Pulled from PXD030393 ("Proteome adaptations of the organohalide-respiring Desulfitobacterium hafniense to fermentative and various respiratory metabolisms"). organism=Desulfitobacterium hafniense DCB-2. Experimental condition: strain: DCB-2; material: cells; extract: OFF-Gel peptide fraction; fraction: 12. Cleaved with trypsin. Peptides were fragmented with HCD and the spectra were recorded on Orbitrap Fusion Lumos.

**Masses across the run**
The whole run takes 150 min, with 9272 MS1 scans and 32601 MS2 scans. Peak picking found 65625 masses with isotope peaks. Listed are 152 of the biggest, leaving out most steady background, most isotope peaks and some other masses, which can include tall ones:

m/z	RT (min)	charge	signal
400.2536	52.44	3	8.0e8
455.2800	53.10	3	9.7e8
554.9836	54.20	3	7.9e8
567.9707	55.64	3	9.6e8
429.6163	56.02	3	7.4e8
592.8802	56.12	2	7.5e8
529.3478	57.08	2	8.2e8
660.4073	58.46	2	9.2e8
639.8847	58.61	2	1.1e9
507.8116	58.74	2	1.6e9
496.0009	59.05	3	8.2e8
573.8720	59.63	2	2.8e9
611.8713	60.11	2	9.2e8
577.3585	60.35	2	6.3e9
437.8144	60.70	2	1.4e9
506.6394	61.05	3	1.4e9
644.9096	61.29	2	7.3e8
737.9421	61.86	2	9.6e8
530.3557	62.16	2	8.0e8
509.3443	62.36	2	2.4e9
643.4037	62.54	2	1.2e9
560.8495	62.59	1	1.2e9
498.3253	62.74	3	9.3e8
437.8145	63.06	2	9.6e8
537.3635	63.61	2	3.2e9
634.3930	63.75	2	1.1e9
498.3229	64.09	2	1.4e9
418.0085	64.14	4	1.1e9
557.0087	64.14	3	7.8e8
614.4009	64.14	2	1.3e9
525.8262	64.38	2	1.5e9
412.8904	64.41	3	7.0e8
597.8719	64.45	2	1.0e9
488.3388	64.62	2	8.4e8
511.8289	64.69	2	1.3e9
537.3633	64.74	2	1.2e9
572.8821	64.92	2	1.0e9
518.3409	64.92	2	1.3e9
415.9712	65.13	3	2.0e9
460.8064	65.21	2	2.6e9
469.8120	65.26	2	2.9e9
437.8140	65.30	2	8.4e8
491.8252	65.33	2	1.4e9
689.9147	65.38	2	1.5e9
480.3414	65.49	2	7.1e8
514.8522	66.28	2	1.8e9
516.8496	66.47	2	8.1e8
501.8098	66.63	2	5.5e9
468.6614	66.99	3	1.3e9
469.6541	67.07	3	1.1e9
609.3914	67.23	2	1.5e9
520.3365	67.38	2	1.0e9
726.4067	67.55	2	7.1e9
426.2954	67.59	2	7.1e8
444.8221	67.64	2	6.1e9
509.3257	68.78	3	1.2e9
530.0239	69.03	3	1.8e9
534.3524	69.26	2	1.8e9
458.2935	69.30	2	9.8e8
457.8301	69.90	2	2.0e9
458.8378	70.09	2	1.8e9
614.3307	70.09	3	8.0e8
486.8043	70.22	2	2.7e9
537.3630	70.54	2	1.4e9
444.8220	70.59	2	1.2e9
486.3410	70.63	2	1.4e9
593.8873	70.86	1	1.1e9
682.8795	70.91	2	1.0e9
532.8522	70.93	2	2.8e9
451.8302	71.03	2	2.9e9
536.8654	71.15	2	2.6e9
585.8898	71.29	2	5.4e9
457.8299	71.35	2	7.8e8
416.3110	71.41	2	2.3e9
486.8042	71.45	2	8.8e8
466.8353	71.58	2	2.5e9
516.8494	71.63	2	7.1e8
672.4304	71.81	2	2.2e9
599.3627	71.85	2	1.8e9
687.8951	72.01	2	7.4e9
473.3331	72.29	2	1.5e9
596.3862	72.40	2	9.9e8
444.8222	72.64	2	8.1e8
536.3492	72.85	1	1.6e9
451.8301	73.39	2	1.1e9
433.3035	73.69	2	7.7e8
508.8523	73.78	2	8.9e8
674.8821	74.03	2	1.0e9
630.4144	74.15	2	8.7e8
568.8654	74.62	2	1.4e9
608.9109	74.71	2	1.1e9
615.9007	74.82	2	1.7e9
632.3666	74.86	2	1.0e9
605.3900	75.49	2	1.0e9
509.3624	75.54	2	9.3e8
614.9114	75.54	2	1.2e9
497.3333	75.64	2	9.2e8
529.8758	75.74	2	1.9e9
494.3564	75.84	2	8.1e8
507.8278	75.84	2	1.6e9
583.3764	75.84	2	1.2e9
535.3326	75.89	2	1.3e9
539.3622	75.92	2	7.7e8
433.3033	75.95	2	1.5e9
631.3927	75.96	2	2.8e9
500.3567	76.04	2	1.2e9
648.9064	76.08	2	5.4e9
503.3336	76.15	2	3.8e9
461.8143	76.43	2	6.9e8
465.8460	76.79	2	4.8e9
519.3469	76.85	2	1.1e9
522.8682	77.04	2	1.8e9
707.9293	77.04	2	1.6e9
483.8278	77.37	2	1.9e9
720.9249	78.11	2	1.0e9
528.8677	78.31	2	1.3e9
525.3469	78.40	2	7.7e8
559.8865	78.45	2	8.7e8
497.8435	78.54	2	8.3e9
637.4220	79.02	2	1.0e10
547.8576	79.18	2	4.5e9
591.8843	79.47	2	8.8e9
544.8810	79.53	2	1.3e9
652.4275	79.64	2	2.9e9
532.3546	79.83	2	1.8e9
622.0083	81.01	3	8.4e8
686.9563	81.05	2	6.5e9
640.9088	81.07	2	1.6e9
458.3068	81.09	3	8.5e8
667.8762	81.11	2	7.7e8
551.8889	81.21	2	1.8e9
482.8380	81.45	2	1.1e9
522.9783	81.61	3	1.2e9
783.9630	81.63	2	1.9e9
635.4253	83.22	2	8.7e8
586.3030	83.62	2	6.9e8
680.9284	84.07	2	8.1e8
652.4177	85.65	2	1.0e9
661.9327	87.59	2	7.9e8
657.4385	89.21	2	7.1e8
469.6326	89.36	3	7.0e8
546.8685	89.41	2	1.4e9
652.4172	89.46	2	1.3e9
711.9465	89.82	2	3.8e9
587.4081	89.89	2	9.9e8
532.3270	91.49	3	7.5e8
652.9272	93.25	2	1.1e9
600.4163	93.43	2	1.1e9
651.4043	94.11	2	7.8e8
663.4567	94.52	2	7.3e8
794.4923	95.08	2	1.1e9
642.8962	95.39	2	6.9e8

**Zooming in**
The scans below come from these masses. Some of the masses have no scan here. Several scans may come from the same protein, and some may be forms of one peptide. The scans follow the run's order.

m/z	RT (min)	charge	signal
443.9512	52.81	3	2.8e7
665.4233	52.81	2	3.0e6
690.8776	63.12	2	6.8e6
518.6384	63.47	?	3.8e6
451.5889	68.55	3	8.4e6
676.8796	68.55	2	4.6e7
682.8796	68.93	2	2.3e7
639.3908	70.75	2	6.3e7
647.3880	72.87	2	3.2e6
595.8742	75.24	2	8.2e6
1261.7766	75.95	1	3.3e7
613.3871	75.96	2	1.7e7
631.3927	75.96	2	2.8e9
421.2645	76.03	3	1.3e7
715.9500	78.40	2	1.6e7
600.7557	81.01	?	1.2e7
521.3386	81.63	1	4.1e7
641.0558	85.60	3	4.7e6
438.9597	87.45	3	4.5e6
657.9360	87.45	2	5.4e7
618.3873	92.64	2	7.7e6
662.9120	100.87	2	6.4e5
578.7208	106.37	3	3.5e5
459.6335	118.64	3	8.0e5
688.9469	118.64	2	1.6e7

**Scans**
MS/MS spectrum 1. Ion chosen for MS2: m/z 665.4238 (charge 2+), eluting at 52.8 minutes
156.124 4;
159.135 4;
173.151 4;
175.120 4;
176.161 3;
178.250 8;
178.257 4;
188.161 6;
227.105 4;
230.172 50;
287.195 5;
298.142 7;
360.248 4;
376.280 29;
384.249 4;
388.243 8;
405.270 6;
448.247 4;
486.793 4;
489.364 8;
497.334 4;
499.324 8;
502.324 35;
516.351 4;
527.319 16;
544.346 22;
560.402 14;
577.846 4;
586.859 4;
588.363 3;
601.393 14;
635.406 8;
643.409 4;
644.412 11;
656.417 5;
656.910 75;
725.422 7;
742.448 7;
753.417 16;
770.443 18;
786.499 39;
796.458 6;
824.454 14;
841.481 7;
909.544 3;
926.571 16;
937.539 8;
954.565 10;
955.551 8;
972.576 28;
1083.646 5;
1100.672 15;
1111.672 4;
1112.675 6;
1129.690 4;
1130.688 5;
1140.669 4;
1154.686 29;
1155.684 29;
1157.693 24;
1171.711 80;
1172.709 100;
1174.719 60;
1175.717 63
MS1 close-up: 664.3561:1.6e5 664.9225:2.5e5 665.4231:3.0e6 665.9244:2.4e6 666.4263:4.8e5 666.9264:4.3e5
Ions assigned: 376.280 y1, 489.364 y2, 560.402 y3, 786.499 y5, 287.195 b1, 388.243 b2, 544.346 b3, 770.443 b5, 841.481 b6, 954.565 b7, 527.319 b3-17, 753.417 b5-17, 824.454 b6-17, 937.539 b7-17, 360.248 a2, 516.351 a3, 742.448 a5, 926.571 a7, 656.417 precursor-18^2+, 656.910 precursor-17^2+, 298.142 internal-PEA, 230.172 tag ion
Proposed peptide: (+229.16)-GTRPEAIK(+229.16)
Confidence: 0.99
Source protein: UDP-N-acetylglucosamine 2-epimerase (non-hydrolyzing) (Dhaf_4822, B8FZ65)

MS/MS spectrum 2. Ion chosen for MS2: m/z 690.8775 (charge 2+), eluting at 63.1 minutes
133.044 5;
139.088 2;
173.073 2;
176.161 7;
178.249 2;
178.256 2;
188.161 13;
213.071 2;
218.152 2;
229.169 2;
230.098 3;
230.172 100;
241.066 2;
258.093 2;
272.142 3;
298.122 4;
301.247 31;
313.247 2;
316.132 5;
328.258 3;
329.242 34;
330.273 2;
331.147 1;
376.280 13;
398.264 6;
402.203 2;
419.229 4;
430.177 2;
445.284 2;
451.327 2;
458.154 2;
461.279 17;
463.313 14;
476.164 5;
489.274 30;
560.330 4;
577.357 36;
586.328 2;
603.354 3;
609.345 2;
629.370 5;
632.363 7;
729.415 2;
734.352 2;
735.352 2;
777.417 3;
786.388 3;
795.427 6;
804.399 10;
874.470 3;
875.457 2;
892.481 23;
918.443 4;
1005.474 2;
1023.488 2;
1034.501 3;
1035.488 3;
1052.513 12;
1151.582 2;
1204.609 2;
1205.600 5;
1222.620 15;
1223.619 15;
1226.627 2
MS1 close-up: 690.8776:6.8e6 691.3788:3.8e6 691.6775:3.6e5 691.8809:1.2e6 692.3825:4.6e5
Ions assigned: 376.280 y1, 463.313 y2, 577.357 y3, 795.427 y4, 892.481 y5, 1052.513 y6, 329.242 b1, 489.274 b2, 586.328 b3, 804.399 b4, 918.443 b5, 1005.474 b6, 560.330 y3-17, 777.417 y4-18, 874.470 y5-18, 875.457 y5-17, 1034.501 y6-18, 1035.488 y6-17, 786.388 b4-18, 301.247 a1, 461.279 a2, 230.098 internal-C(+57.02)P-28, 258.093 internal-C(+57.02)P, 316.132 internal-PW(+31.99), 430.177 internal-PW(+31.99)N, 476.164 internal-C(+57.02)PW(+31.99), 133.044 imm. C(cam), 230.172 tag ion
Proposed peptide: (+229.16)-VC(+57.02)PW(+31.99)NSK(+229.16)
Confidence: 0.90
Source protein: 3-chloro-4-hydroxyphenylacetate reductive dehalogenase (cprA, P81594)

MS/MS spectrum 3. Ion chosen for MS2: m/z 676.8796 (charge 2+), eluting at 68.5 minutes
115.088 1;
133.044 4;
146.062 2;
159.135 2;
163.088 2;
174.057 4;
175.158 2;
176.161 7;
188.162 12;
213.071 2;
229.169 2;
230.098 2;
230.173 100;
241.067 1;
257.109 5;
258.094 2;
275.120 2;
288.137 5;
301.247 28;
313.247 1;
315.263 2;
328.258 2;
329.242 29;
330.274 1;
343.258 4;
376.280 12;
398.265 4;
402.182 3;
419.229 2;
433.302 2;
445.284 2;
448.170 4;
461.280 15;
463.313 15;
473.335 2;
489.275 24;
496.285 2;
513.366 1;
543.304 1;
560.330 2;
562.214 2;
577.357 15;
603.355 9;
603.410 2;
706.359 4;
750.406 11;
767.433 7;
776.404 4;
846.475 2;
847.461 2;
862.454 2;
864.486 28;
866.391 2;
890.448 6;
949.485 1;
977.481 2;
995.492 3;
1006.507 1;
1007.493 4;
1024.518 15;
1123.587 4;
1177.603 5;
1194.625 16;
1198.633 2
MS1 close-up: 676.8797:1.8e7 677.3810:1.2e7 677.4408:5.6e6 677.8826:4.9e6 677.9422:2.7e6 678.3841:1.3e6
Compared with scan 2, this peptide measures about 28.00 Da lighter. Shared peaks include scan 2's b1, b2, y1, y2 and y3. Shifted by that mass: scan 2's b4 to 776.404, b5 to 890.448, b6 to 977.481, y4 to 767.433, y5 to 864.486.
Ions assigned: 376.280 y1, 463.313 y2, 577.357 y3, 767.433 y4, 864.486 y5, 1024.518 y6, 329.242 b1, 489.275 b2, 776.404 b4, 890.448 b5, 977.481 b6, 560.330 y3-17, 750.406 y4-17, 846.475 y5-18, 847.461 y5-17, 1006.507 y6-18, 1007.493 y6-17, 301.247 a1, 461.280 a2, 862.454 a5, 949.485 a6, 230.098 internal-C(+57.02)P-28, 258.094 internal-C(+57.02)P, 288.137 internal-PW(+3.99), 402.182 internal-PW(+3.99)N, 448.170 internal-C(+57.02)PW(+3.99), 562.214 internal-C(+57.02)PW(+3.99)N, 133.044 imm. C(cam), 230.173 tag ion
Proposed peptide: (+229.16)-VC(+57.02)PW(+3.99)NSK(+229.16)
Confidence: 0.90
Source protein: 3-chloro-4-hydroxyphenylacetate reductive dehalogenase (cprA, P81594)

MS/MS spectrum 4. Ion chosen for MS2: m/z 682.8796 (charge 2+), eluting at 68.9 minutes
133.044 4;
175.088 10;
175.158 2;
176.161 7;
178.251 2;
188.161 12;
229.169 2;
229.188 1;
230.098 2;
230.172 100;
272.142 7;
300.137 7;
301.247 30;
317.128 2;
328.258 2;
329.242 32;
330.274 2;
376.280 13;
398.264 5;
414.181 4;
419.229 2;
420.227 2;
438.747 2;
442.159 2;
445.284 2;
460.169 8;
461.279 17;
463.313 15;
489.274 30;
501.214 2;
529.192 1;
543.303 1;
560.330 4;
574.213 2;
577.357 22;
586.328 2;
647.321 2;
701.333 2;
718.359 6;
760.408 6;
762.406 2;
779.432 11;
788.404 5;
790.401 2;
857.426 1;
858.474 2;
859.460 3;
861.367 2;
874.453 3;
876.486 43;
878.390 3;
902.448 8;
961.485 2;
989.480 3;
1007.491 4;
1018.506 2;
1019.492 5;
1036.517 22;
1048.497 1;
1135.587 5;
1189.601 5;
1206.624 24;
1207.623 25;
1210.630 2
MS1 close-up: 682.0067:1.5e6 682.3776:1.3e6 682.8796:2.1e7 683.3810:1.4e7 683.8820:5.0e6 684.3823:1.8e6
Against scan 3, this peptide measures about 12.00 Da heavier. Shared peaks include that scan's b1, b2, y1, y2 and y3. Shifted by that mass: scan 3's b4 to 788.404, b5 to 902.448, b6 to 989.480, y4 to 779.432, y5 to 876.486.
Ions assigned: 376.280 y1, 463.313 y2, 577.357 y3, 779.432 y4, 876.486 y5, 438.747 y5^2+, 1036.517 y6, 329.242 b1, 489.274 b2, 586.328 b3, 788.404 b4, 902.448 b5, 989.480 b6, 560.330 y3-17, 762.406 y4-17, 858.474 y5-18, 859.460 y5-17, 1018.506 y6-18, 1019.492 y6-17, 301.247 a1, 461.279 a2, 760.408 a4, 874.453 a5, 961.485 a6, 272.142 internal-PW(+15.99)-28, 300.137 internal-PW(+15.99), 317.128 internal-W(+15.99)N, 414.181 internal-PW(+15.99)N, 460.169 internal-C(+57.02)PW(+15.99), 501.214 internal-PW(+15.99)NS, 574.213 internal-C(+57.02)PW(+15.99)N, 133.044 imm. C(cam), 230.172 tag ion
Proposed peptide: (+229.16)-VC(+57.02)PW(+15.99)NSK(+229.16)
Confidence: 0.90
Source protein: 3-chloro-4-hydroxyphenylacetate reductive dehalogenase (cprA, P81594)

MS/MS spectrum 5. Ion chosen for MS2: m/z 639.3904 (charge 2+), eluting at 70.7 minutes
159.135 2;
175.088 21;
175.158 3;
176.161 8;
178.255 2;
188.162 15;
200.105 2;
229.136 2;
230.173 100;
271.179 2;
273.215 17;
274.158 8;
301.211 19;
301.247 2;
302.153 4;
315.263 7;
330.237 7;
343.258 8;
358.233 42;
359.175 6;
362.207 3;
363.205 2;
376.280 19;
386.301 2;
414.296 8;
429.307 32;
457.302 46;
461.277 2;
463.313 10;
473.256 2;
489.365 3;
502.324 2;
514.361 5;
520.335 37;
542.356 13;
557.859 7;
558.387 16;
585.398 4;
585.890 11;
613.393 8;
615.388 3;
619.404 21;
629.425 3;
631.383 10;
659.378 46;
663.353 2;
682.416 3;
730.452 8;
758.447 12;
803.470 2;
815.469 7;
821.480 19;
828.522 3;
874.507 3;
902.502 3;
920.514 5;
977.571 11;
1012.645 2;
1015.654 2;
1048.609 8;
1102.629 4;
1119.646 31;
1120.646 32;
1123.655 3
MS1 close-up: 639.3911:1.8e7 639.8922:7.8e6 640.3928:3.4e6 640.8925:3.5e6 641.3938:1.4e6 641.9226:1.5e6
Ions assigned: 376.280 y1, 463.313 y2, 520.335 y3, 619.404 y4, 821.480 y5, 977.571 y7, 301.211 b1, 358.233 b2, 457.302 b3, 659.378 b4, 758.447 b5, 815.469 b6, 902.502 b7, 502.324 y3-18, 803.470 y5-18, 273.215 a1, 330.237 a2, 429.307 a3, 631.383 a4, 730.452 a5, 874.507 a7, 274.158 internal-VW(+15.99)-28, 302.153 internal-VW(+15.99), 359.175 internal-GVW(+15.99), 230.173 tag ion
Proposed peptide: (+229.16)-AGVW(+15.99)VGSK(+229.16)
Confidence: 0.90
Source protein: 3-chloro-4-hydroxyphenylacetate reductive dehalogenase (cprA, P81594)

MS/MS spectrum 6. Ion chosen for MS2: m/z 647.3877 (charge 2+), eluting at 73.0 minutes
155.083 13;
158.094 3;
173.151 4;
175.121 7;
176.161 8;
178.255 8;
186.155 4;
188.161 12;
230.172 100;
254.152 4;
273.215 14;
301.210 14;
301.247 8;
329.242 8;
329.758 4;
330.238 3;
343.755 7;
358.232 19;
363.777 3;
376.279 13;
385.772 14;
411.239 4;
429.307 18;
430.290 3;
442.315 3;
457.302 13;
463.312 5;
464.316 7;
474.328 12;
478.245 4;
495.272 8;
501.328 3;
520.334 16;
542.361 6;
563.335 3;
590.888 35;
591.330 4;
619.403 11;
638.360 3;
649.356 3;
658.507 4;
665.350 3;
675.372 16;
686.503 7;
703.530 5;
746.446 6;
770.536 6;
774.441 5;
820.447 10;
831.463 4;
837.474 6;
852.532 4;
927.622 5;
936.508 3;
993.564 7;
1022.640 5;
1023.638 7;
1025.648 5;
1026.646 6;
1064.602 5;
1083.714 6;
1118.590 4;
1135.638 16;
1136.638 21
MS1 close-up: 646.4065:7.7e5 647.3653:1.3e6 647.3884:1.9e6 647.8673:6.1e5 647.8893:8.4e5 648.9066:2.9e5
Relative to scan 5, the neutral mass is about 15.99 Da heavier. The peaks in common include that scan's b1, b2, b3, y1, y2, y3 and y4. Shifted by that mass: that scan's b4 to 675.372, b5 to 774.441, b6 to 831.463, y5 to 837.474, y7 to 993.564.
Ions assigned: 376.279 y1, 463.312 y2, 520.334 y3, 619.403 y4, 837.474 y5, 993.564 y7, 301.210 b1, 358.232 b2, 457.302 b3, 675.372 b4, 774.441 b5, 831.463 b6, 820.447 y5-17, 273.215 a1, 330.238 a2, 429.307 a3, 746.446 a5, 230.172 tag ion
Proposed peptide: (+229.16)-AGVW(+31.99)VGSK(+229.16)
Confidence: 0.90
Source protein: 3-chloro-4-hydroxyphenylacetate reductive dehalogenase (cprA, P81594)

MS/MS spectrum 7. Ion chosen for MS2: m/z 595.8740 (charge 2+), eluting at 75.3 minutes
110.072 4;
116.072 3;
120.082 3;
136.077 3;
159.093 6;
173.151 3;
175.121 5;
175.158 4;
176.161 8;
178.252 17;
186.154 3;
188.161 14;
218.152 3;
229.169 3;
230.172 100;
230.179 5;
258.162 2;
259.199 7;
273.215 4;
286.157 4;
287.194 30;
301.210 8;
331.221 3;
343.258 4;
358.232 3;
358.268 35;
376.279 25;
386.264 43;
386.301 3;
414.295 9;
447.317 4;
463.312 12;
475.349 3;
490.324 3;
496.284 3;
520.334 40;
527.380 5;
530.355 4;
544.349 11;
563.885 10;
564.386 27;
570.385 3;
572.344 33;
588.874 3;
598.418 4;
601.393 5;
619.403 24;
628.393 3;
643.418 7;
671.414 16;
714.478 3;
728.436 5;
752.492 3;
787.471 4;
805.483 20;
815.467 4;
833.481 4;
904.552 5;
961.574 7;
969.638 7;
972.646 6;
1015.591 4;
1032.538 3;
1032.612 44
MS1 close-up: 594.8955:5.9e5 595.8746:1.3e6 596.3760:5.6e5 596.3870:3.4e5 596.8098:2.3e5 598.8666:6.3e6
Relative to scan 5, the neutral mass is about 87.03 Da lighter. Recurring here: that scan's y1, y2, y3 and y4. Shifted by that mass: that scan's b4 to 572.344 (b3 here), b5 to 671.414 (b4 here), b6 to 728.436 (b5 here), b7 to 815.467 (b6 here).
Ions assigned: 376.279 y1, 463.312 y2, 520.334 y3, 619.403 y4, 805.483 y5, 904.552 y6, 287.194 b1, 386.264 b2, 572.344 b3, 671.414 b4, 728.436 b5, 815.467 b6, 601.393 y4-18, 787.471 y5-18, 259.199 a1, 358.268 a2, 544.349 a3, 643.418 a4, 258.162 internal-VW-28, 286.157 internal-VW, 159.093 imm. W, 230.172 tag ion
Proposed peptide: (+229.16)-GVWVGSK(+229.16)
Confidence: 0.99
Source protein: 3-chloro-4-hydroxyphenylacetate reductive dehalogenase (cprA, P81594)

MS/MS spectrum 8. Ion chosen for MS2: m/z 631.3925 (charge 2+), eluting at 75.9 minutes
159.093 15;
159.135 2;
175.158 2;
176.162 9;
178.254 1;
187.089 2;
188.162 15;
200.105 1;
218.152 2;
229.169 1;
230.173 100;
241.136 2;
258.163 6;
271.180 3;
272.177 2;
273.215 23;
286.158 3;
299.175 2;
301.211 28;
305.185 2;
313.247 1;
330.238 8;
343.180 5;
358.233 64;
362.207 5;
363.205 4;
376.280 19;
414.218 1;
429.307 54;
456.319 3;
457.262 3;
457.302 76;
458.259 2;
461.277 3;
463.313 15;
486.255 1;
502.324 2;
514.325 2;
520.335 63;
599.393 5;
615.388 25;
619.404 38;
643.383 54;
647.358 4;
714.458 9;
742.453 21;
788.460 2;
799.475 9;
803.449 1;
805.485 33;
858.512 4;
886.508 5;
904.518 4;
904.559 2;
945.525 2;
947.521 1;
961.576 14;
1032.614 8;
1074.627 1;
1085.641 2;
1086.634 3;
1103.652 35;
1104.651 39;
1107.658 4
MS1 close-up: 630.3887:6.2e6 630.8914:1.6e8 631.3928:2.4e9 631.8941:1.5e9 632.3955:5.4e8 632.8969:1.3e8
Against scan 5, the neutral mass is about 16.00 Da lighter. Shared peaks include that scan's b1, b2, b3, y1, y2, y3 and y4. Moved by the same mass: that scan's b4 to 643.383, b5 to 742.453, b6 to 799.475, b7 to 886.508, y5 to 805.485.
Ions assigned: 376.280 y1, 463.313 y2, 520.335 y3, 619.404 y4, 805.485 y5, 904.559 y6, 961.576 y7, 301.211 b1, 358.233 b2, 457.302 b3, 643.383 b4, 742.453 b5, 799.475 b6, 886.508 b7, 502.324 y3-18, 788.460 y5-17, 273.215 a1, 330.238 a2, 429.307 a3, 615.388 a4, 714.458 a5, 858.512 a7, 258.163 internal-VW-28, 286.158 internal-VW, 343.180 internal-GVW, 159.093 imm. W, 230.173 tag ion
Proposed peptide: (+229.16)-AGVWVGSK(+229.16)
Confidence: 0.99
Source protein: 3-chloro-4-hydroxyphenylacetate reductive dehalogenase (cprA, P81594)

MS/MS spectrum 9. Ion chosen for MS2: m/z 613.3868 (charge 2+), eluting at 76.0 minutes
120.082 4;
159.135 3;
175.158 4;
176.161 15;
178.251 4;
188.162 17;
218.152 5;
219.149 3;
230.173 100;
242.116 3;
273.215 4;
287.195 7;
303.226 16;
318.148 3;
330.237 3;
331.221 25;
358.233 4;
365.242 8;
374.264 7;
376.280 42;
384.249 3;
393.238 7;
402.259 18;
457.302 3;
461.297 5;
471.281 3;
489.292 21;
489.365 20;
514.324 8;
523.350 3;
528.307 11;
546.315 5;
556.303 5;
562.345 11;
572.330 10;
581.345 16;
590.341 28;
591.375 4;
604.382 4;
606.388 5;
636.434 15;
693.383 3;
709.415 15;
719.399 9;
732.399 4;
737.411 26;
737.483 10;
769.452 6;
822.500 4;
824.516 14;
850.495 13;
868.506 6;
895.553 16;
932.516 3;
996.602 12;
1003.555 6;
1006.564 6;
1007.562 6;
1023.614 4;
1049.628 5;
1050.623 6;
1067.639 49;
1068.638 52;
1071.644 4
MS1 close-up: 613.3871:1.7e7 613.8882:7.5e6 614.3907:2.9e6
Ions assigned: 376.280 y1, 489.365 y2, 636.434 y3, 737.483 y4, 824.516 y5, 895.553 y6, 331.221 b1, 402.259 b2, 489.292 b3, 590.341 b4, 737.411 b5, 850.495 b6, 384.249 b2-18, 471.281 b3-18, 572.330 b4-18, 719.399 b5-18, 303.226 a1, 374.264 a2, 461.297 a3, 562.345 a4, 709.415 a5, 822.500 a6, 604.382 precursor-18^2+, 120.082 imm. F, 230.173 tag ion
Proposed peptide: (+229.16)-TASTFLK(+229.16)
Confidence: 0.99
Source protein: 3-chloro-4-hydroxyphenylacetate reductive dehalogenase (cprA, P81594)

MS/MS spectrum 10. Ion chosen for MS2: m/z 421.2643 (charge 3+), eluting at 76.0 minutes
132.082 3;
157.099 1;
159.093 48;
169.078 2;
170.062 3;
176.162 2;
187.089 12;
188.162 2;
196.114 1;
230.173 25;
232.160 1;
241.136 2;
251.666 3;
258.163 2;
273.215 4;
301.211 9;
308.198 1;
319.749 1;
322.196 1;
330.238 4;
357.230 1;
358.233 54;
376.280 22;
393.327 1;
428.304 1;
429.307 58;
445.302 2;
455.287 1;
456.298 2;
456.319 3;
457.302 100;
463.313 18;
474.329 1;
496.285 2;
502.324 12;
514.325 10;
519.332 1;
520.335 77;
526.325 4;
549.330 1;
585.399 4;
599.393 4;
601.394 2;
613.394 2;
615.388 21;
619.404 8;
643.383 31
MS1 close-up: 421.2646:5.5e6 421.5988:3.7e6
Same neutral mass as scan 8, at another charge and at about the same time. Shared peaks include that scan's b1, b2, b3, b4, y1, y2, y3 and y4.
Ions assigned: 376.280 y1, 463.313 y2, 232.160 y2^2+, 520.335 y3, 619.404 y4, 301.211 b1, 358.233 b2, 457.302 b3, 643.383 b4, 445.302 y2-18, 502.324 y3-18, 251.666 y3-18^2+, 601.394 y4-18, 273.215 a1, 330.238 a2, 429.307 a3, 615.388 a4, 157.099 internal-GV, 159.093 imm. W, 230.173 tag ion
Proposed peptide: (+229.16)-AGVWVGSK(+229.16)
Confidence: 0.99
Source protein: 3-chloro-4-hydroxyphenylacetate reductive dehalogenase (cprA, P81594)

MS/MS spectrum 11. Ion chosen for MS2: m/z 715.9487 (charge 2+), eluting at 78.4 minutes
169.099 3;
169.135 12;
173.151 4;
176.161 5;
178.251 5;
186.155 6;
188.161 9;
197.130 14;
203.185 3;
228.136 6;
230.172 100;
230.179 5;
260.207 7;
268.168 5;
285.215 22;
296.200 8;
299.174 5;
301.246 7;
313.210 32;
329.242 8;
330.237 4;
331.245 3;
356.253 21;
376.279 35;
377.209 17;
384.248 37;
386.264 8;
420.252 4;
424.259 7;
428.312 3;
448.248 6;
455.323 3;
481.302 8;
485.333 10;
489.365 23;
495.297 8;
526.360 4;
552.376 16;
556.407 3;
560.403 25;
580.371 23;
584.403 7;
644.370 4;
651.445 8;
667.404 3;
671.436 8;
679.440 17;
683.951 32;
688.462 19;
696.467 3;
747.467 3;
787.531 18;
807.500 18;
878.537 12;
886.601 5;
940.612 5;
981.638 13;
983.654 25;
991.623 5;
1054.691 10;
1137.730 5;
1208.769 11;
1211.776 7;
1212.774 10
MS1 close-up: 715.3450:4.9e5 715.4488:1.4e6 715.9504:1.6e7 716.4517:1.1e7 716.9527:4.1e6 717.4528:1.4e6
Ions assigned: 376.279 y1, 489.365 y2, 560.403 y3, 688.462 y4, 787.531 y5, 886.601 y6, 983.654 y7, 1054.691 y8, 377.209 b1, 448.248 b2, 644.370 b4, 671.436 y4-17, 384.248 b2-64, 481.302 b3-64, 580.371 b4-64, 679.440 b5-64, 807.500 b6-64, 878.537 b7-64, 991.623 b8-64, 420.252 a2, 683.951 precursor-64^2+, 268.168 internal-APV, 296.200 internal-PVV, 299.174 internal-VQA, 424.259 internal-PVVQ, 495.297 internal-PVVQA, 230.172 tag ion
Proposed peptide: (+229.16)-M(+15.99)APVVQALK(+229.16)
Confidence: 0.99
Source protein: UDP-N-acetylglucosamine 2-epimerase (non-hydrolyzing) (Dhaf_4822, B8FZ65)

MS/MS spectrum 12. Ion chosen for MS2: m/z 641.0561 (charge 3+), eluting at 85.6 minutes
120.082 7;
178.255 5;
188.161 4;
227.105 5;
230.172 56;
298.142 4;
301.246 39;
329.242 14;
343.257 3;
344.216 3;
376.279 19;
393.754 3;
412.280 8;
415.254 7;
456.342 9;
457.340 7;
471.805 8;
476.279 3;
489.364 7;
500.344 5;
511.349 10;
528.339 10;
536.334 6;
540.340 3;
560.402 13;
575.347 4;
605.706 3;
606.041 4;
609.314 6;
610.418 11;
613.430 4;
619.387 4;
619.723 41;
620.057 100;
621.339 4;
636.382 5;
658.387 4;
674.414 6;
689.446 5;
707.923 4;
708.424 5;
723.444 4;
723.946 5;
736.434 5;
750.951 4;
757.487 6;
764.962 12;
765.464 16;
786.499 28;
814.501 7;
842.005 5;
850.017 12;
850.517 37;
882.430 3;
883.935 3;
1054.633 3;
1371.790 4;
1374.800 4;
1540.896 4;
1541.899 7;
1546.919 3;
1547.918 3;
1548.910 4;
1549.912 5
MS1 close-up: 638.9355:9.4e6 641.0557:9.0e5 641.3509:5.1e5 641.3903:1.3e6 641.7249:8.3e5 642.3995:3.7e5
Compared with scan 1, this peptide measures about 591.31 Da heavier. Recurring here: that scan's y1, y2, y3 and y5.
Ions assigned: 376.279 y1, 489.364 y2, 560.402 y3, 689.446 y4, 786.499 y5, 393.754 y5^2+, 471.805 y6^2+, 723.444 y11^2+, 329.242 b1, 476.279 b2, 575.347 b3, 674.414 b4, 412.280 b2-64, 511.349 b3-64, 610.418 b4-64, 757.487 b5-64, 301.246 a1, 619.723 precursor-64^3+, 298.142 internal-PEA, 120.082 imm. F, 230.172 tag ion, 723.946 y11^2+ isotope
Proposed peptide: (+229.16)-VM(+15.99)VVFGTRPEAIK(+229.16)
Confidence: 0.99
Source protein: UDP-N-acetylglucosamine 2-epimerase (non-hydrolyzing) (Dhaf_4822, B8FZ65)

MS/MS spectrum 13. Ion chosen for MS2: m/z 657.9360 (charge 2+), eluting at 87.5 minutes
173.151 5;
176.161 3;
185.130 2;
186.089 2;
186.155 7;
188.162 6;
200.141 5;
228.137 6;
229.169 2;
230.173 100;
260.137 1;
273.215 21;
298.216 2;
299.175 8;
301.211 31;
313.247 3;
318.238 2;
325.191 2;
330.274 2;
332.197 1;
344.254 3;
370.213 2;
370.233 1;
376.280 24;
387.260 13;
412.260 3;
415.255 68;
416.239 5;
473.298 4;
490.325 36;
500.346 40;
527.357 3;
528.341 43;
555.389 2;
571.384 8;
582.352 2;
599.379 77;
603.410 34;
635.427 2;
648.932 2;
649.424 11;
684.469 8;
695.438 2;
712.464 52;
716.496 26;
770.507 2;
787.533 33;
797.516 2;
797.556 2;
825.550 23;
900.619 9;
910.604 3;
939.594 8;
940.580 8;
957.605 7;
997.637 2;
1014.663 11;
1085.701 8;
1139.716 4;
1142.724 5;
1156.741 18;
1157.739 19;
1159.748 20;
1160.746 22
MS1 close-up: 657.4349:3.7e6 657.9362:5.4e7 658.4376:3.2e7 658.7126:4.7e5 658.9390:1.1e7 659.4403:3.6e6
Ions assigned: 376.280 y1, 490.325 y2, 603.410 y3, 716.496 y4, 787.533 y5, 900.619 y6, 1014.663 y7, 301.211 b1, 415.255 b2, 528.341 b3, 599.379 b4, 712.464 b5, 825.550 b6, 939.594 b7, 473.298 y2-17, 770.507 y5-17, 997.637 y7-17, 582.352 b4-17, 695.438 b5-17, 273.215 a1, 387.260 a2, 500.346 a3, 571.384 a4, 684.469 a5, 797.556 a6, 648.932 precursor-18^2+, 649.424 precursor-17^2+, 185.130 internal-IA, 200.141 internal-NI-28, 228.137 internal-NI, 298.216 internal-IAL, 299.175 internal-NIA, 412.260 internal-NIAL, 230.173 tag ion
Proposed peptide: (+229.16)-ANIALLNK(+229.16)
Confidence: 0.99
Source protein: Inner-membrane translocator (Dhaf_4552, B8FWQ5)

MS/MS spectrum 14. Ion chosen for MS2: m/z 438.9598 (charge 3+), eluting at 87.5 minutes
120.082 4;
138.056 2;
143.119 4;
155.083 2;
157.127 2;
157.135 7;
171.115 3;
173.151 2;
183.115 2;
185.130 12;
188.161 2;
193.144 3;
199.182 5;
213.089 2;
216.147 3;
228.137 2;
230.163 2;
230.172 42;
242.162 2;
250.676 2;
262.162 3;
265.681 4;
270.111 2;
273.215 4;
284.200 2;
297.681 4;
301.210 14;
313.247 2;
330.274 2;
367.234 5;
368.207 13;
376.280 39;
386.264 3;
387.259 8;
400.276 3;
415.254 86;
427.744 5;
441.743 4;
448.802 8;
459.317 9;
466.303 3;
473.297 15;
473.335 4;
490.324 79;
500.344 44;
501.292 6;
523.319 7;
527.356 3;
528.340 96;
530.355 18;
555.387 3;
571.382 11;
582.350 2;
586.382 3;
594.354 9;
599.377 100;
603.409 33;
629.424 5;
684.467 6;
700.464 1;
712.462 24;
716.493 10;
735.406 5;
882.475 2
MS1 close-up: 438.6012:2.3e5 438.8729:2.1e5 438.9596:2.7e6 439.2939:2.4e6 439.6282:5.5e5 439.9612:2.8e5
Same neutral mass as scan 13, in a different charge state and at about the same time. Recurring here: that scan's b2, b3, b4, b5, y1, y2, y3 and y4.
Ions assigned: 376.280 y1, 490.324 y2, 603.409 y3, 716.493 y4, 301.210 b1, 415.254 b2, 528.340 b3, 599.377 b4, 712.462 b5, 473.297 y2-17, 586.382 y3-17, 582.350 b4-17, 273.215 a1, 387.259 a2, 500.344 a3, 571.382 a4, 684.467 a5, 157.135 internal-IA-28, 185.130 internal-IA, 228.137 internal-NI, 230.172 tag ion
Proposed peptide: (+229.16)-ANIALLNK(+229.16)
Confidence: 0.99
Source protein: Inner-membrane translocator (Dhaf_4552, B8FWQ5)

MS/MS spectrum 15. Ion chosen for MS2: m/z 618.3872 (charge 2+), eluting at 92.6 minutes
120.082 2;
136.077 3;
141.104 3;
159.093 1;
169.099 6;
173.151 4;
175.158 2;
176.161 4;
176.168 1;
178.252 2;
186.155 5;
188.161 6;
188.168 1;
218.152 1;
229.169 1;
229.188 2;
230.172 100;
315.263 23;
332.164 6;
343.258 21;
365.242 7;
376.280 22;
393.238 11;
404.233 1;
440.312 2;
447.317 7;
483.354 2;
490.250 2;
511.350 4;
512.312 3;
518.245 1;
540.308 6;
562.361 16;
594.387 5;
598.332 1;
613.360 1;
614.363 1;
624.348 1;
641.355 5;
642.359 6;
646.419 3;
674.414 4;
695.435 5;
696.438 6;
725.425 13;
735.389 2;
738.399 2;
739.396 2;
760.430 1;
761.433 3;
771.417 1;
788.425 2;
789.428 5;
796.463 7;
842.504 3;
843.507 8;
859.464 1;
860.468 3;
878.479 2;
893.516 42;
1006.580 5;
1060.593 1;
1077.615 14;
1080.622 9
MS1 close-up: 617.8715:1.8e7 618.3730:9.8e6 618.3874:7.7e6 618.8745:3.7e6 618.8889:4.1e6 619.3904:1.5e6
Ions assigned: -
Proposed peptide: no peptide assigned

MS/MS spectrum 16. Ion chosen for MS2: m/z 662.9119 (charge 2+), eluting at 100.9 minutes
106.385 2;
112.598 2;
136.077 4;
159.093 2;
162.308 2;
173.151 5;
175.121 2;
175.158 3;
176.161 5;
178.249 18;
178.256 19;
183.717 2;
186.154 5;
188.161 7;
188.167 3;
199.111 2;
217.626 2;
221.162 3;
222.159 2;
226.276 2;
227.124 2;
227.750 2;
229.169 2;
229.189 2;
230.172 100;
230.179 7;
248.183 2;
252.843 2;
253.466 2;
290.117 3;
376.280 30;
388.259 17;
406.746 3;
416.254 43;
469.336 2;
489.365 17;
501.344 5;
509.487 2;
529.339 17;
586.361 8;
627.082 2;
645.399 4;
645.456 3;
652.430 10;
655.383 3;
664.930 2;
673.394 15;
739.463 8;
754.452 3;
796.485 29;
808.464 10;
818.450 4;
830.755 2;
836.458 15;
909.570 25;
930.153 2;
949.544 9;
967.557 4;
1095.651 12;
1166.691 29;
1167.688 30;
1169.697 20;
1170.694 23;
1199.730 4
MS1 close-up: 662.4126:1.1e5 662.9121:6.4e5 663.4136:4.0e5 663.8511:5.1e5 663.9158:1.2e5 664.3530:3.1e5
Ions assigned: 376.280 y1, 489.365 y2, 652.430 y3, 739.463 y4, 796.485 y5, 909.570 y6, 416.254 b1, 529.339 b2, 586.361 b3, 673.394 b4, 836.458 b5, 949.544 b6, 655.383 b4-18, 818.450 b5-18, 388.259 a1, 501.344 a2, 645.399 a4, 808.464 a5, 136.077 imm. Y, 159.093 imm. W, 230.172 tag ion
Proposed peptide: (+229.16)-WLGSYLK(+229.16)
Confidence: 0.99
Source protein: Uncharacterized protein (Dhaf_2936, B8FYN6)

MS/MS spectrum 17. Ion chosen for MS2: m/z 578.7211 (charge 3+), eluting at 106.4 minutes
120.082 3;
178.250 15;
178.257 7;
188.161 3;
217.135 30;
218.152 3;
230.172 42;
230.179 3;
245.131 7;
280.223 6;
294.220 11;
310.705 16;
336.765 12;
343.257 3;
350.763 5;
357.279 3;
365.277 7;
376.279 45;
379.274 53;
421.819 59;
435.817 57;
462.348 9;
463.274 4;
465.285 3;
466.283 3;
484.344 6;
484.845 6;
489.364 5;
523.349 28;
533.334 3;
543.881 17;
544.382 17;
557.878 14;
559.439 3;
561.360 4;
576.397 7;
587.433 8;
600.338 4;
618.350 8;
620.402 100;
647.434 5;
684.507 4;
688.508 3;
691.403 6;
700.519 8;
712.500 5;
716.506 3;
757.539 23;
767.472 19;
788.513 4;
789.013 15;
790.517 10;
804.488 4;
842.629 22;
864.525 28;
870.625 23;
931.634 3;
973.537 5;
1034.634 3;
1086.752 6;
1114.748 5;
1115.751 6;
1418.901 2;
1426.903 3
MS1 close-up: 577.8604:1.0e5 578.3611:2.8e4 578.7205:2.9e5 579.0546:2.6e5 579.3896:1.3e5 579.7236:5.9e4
Ions assigned: 376.279 y1, 523.349 y2, 620.402 y3, 310.705 y3^2+, 767.472 y4, 864.525 y5, 1034.634 y7, 587.433 b1, 294.220 b1^2+, 700.519 b2, 350.763 b2^2+, 757.539 b3, 379.274 b3^2+, 870.625 b4, 435.817 b4^2+, 484.344 b5^2+, 1114.748 b6, 557.878 b6^2+, 559.439 a1, 842.629 a4, 1086.752 a6, 217.135 internal-PF-28, 245.131 internal-PF, 120.082 imm. F, 230.172 tag ion, 484.845 b5^2+ isotope, 1115.751 b6 isotope
Proposed peptide: (+229.16)-K(+229.16)LGLPFPFK(+229.16)
Confidence: 0.99
Source protein: Signal recognition particle protein (ffh, B8FRL7)

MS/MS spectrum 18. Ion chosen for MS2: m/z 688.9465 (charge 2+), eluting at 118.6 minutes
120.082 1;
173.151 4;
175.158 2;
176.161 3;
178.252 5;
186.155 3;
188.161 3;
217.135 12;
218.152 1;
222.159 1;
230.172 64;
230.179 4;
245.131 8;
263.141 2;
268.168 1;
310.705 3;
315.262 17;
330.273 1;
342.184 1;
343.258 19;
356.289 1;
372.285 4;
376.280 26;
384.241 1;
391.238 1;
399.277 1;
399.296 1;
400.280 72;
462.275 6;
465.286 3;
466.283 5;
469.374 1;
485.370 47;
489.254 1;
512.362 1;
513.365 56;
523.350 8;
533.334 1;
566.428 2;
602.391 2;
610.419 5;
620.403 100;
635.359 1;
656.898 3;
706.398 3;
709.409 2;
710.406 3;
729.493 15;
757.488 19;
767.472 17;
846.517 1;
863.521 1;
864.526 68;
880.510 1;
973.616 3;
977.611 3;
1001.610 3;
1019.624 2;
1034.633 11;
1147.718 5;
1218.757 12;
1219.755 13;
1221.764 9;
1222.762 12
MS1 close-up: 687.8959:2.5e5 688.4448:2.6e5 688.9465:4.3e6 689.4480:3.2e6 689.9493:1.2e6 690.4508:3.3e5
Compared with scan 17, the neutral mass is about 357.26 Da lighter. The peaks in common include scan 17's y1, y2, y3, y4, y5 and y7. Moved by the same mass: scan 17's b2 to 343.258 (b1 here), b3 to 400.280 (b2 here), b4 to 513.365 (b3 here), b6 to 757.488 (b5 here).
Ions assigned: 376.280 y1, 523.350 y2, 620.403 y3, 767.472 y4, 384.241 y4^2+, 864.526 y5, 977.611 y6, 1034.633 y7, 343.258 b1, 400.280 b2, 513.365 b3, 610.419 b4, 757.488 b5, 1001.610 b7, 602.391 y3-18, 315.262 a1, 372.285 a2, 485.370 a3, 729.493 a5, 973.616 a7, 217.135 internal-PF-28, 245.131 internal-PF, 268.168 internal-GLP, 342.184 internal-PFP, 489.254 internal-PFPF, 120.082 imm. F, 230.172 tag ion
Proposed peptide: (+229.16)-LGLPFPFK(+229.16)
Confidence: 0.99
Source protein: Signal recognition particle protein (ffh, B8FRL7)

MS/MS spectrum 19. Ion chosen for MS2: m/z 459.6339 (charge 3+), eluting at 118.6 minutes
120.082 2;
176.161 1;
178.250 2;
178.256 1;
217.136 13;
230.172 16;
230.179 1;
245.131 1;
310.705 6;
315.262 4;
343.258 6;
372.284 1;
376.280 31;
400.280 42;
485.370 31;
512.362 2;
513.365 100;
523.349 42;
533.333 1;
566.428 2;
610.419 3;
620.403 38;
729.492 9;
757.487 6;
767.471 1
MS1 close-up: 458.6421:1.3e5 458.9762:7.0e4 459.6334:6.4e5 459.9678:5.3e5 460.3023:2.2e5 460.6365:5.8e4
The same neutral mass as scan 18, in a different charge state and at about the same time. The peaks in common include that scan's b2, b3, b4, b5, y1, y2, y3 and y4.
Ions assigned: 376.280 y1, 523.349 y2, 620.403 y3, 310.705 y3^2+, 767.471 y4, 343.258 b1, 400.280 b2, 513.365 b3, 610.419 b4, 757.487 b5, 315.262 a1, 372.284 a2, 485.370 a3, 729.492 a5, 217.136 internal-PF-28, 245.131 internal-PF, 120.082 imm. F, 230.172 tag ion
Proposed peptide: (+229.16)-LGLPFPFK(+229.16)
Confidence: 0.99
Source protein: Signal recognition particle protein (ffh, B8FRL7)

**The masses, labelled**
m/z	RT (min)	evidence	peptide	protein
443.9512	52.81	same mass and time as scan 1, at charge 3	(+229.16)-GTRPEAIK(+229.16)	UDP-N-acetylglucosamine 2-epimerase (non-hydrolyzing) (B8FZ65)
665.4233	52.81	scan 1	(+229.16)-GTRPEAIK(+229.16)	UDP-N-acetylglucosamine 2-epimerase (non-hydrolyzing) (B8FZ65)
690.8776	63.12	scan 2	(+229.16)-VC(+57.02)PW(+31.99)NSK(+229.16)	cprA
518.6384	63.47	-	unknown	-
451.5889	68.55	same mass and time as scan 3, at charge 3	(+229.16)-VC(+57.02)PW(+3.99)NSK(+229.16)	cprA
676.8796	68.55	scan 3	(+229.16)-VC(+57.02)PW(+3.99)NSK(+229.16)	cprA
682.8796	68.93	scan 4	(+229.16)-VC(+57.02)PW(+15.99)NSK(+229.16)	cprA
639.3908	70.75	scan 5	(+229.16)-AGVW(+15.99)VGSK(+229.16)	cprA
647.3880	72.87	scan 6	(+229.16)-AGVW(+31.99)VGSK(+229.16)	cprA
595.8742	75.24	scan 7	(+229.16)-GVWVGSK(+229.16)	cprA
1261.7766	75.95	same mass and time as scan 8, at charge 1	(+229.16)-AGVWVGSK(+229.16)	cprA
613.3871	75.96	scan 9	(+229.16)-TASTFLK(+229.16)	cprA
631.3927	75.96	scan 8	(+229.16)-AGVWVGSK(+229.16)	cprA
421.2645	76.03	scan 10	(+229.16)-AGVWVGSK(+229.16)	cprA
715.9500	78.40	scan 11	(+229.16)-M(+15.99)APVVQALK(+229.16)	UDP-N-acetylglucosamine 2-epimerase (non-hydrolyzing) (B8FZ65)
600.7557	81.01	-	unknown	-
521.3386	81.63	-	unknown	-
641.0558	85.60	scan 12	(+229.16)-VM(+15.99)VVFGTRPEAIK(+229.16)	UDP-N-acetylglucosamine 2-epimerase (non-hydrolyzing) (B8FZ65)
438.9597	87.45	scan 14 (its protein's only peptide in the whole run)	(+229.16)-ANIALLNK(+229.16)	Inner-membrane translocator (B8FWQ5) (rests on one peptide)
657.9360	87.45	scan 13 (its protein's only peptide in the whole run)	(+229.16)-ANIALLNK(+229.16)	Inner-membrane translocator (B8FWQ5) (rests on one peptide)
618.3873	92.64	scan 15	unknown	-
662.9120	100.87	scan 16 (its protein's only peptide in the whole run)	(+229.16)-WLGSYLK(+229.16)	Uncharacterized protein (B8FYN6) (rests on one peptide)
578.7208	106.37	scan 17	(+229.16)-K(+229.16)LGLPFPFK(+229.16)	ffh
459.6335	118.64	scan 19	(+229.16)-LGLPFPFK(+229.16)	ffh
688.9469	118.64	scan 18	(+229.16)-LGLPFPFK(+229.16)	ffh

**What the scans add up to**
- Scans 1, 11 and 12: 3 peptides of UDP-N-acetylglucosamine 2-epimerase (non-hydrolyzing) (Dhaf_4822, B8FZ65). These scans cover residues 6-27 of its 374 residues.
- Scans 2, 3, 4, 5, 6, 7, 8, 9 and 10: 4 peptides of 3-chloro-4-hydroxyphenylacetate reductive dehalogenase (cprA, P81594). These scans cover residues 386-392, 400-407 and 410-416 of its 445 residues.
- Scans 17, 18 and 19: 2 peptides of Signal recognition particle protein (ffh, B8FRL7). These scans cover residues 445-453 of its 453 residues.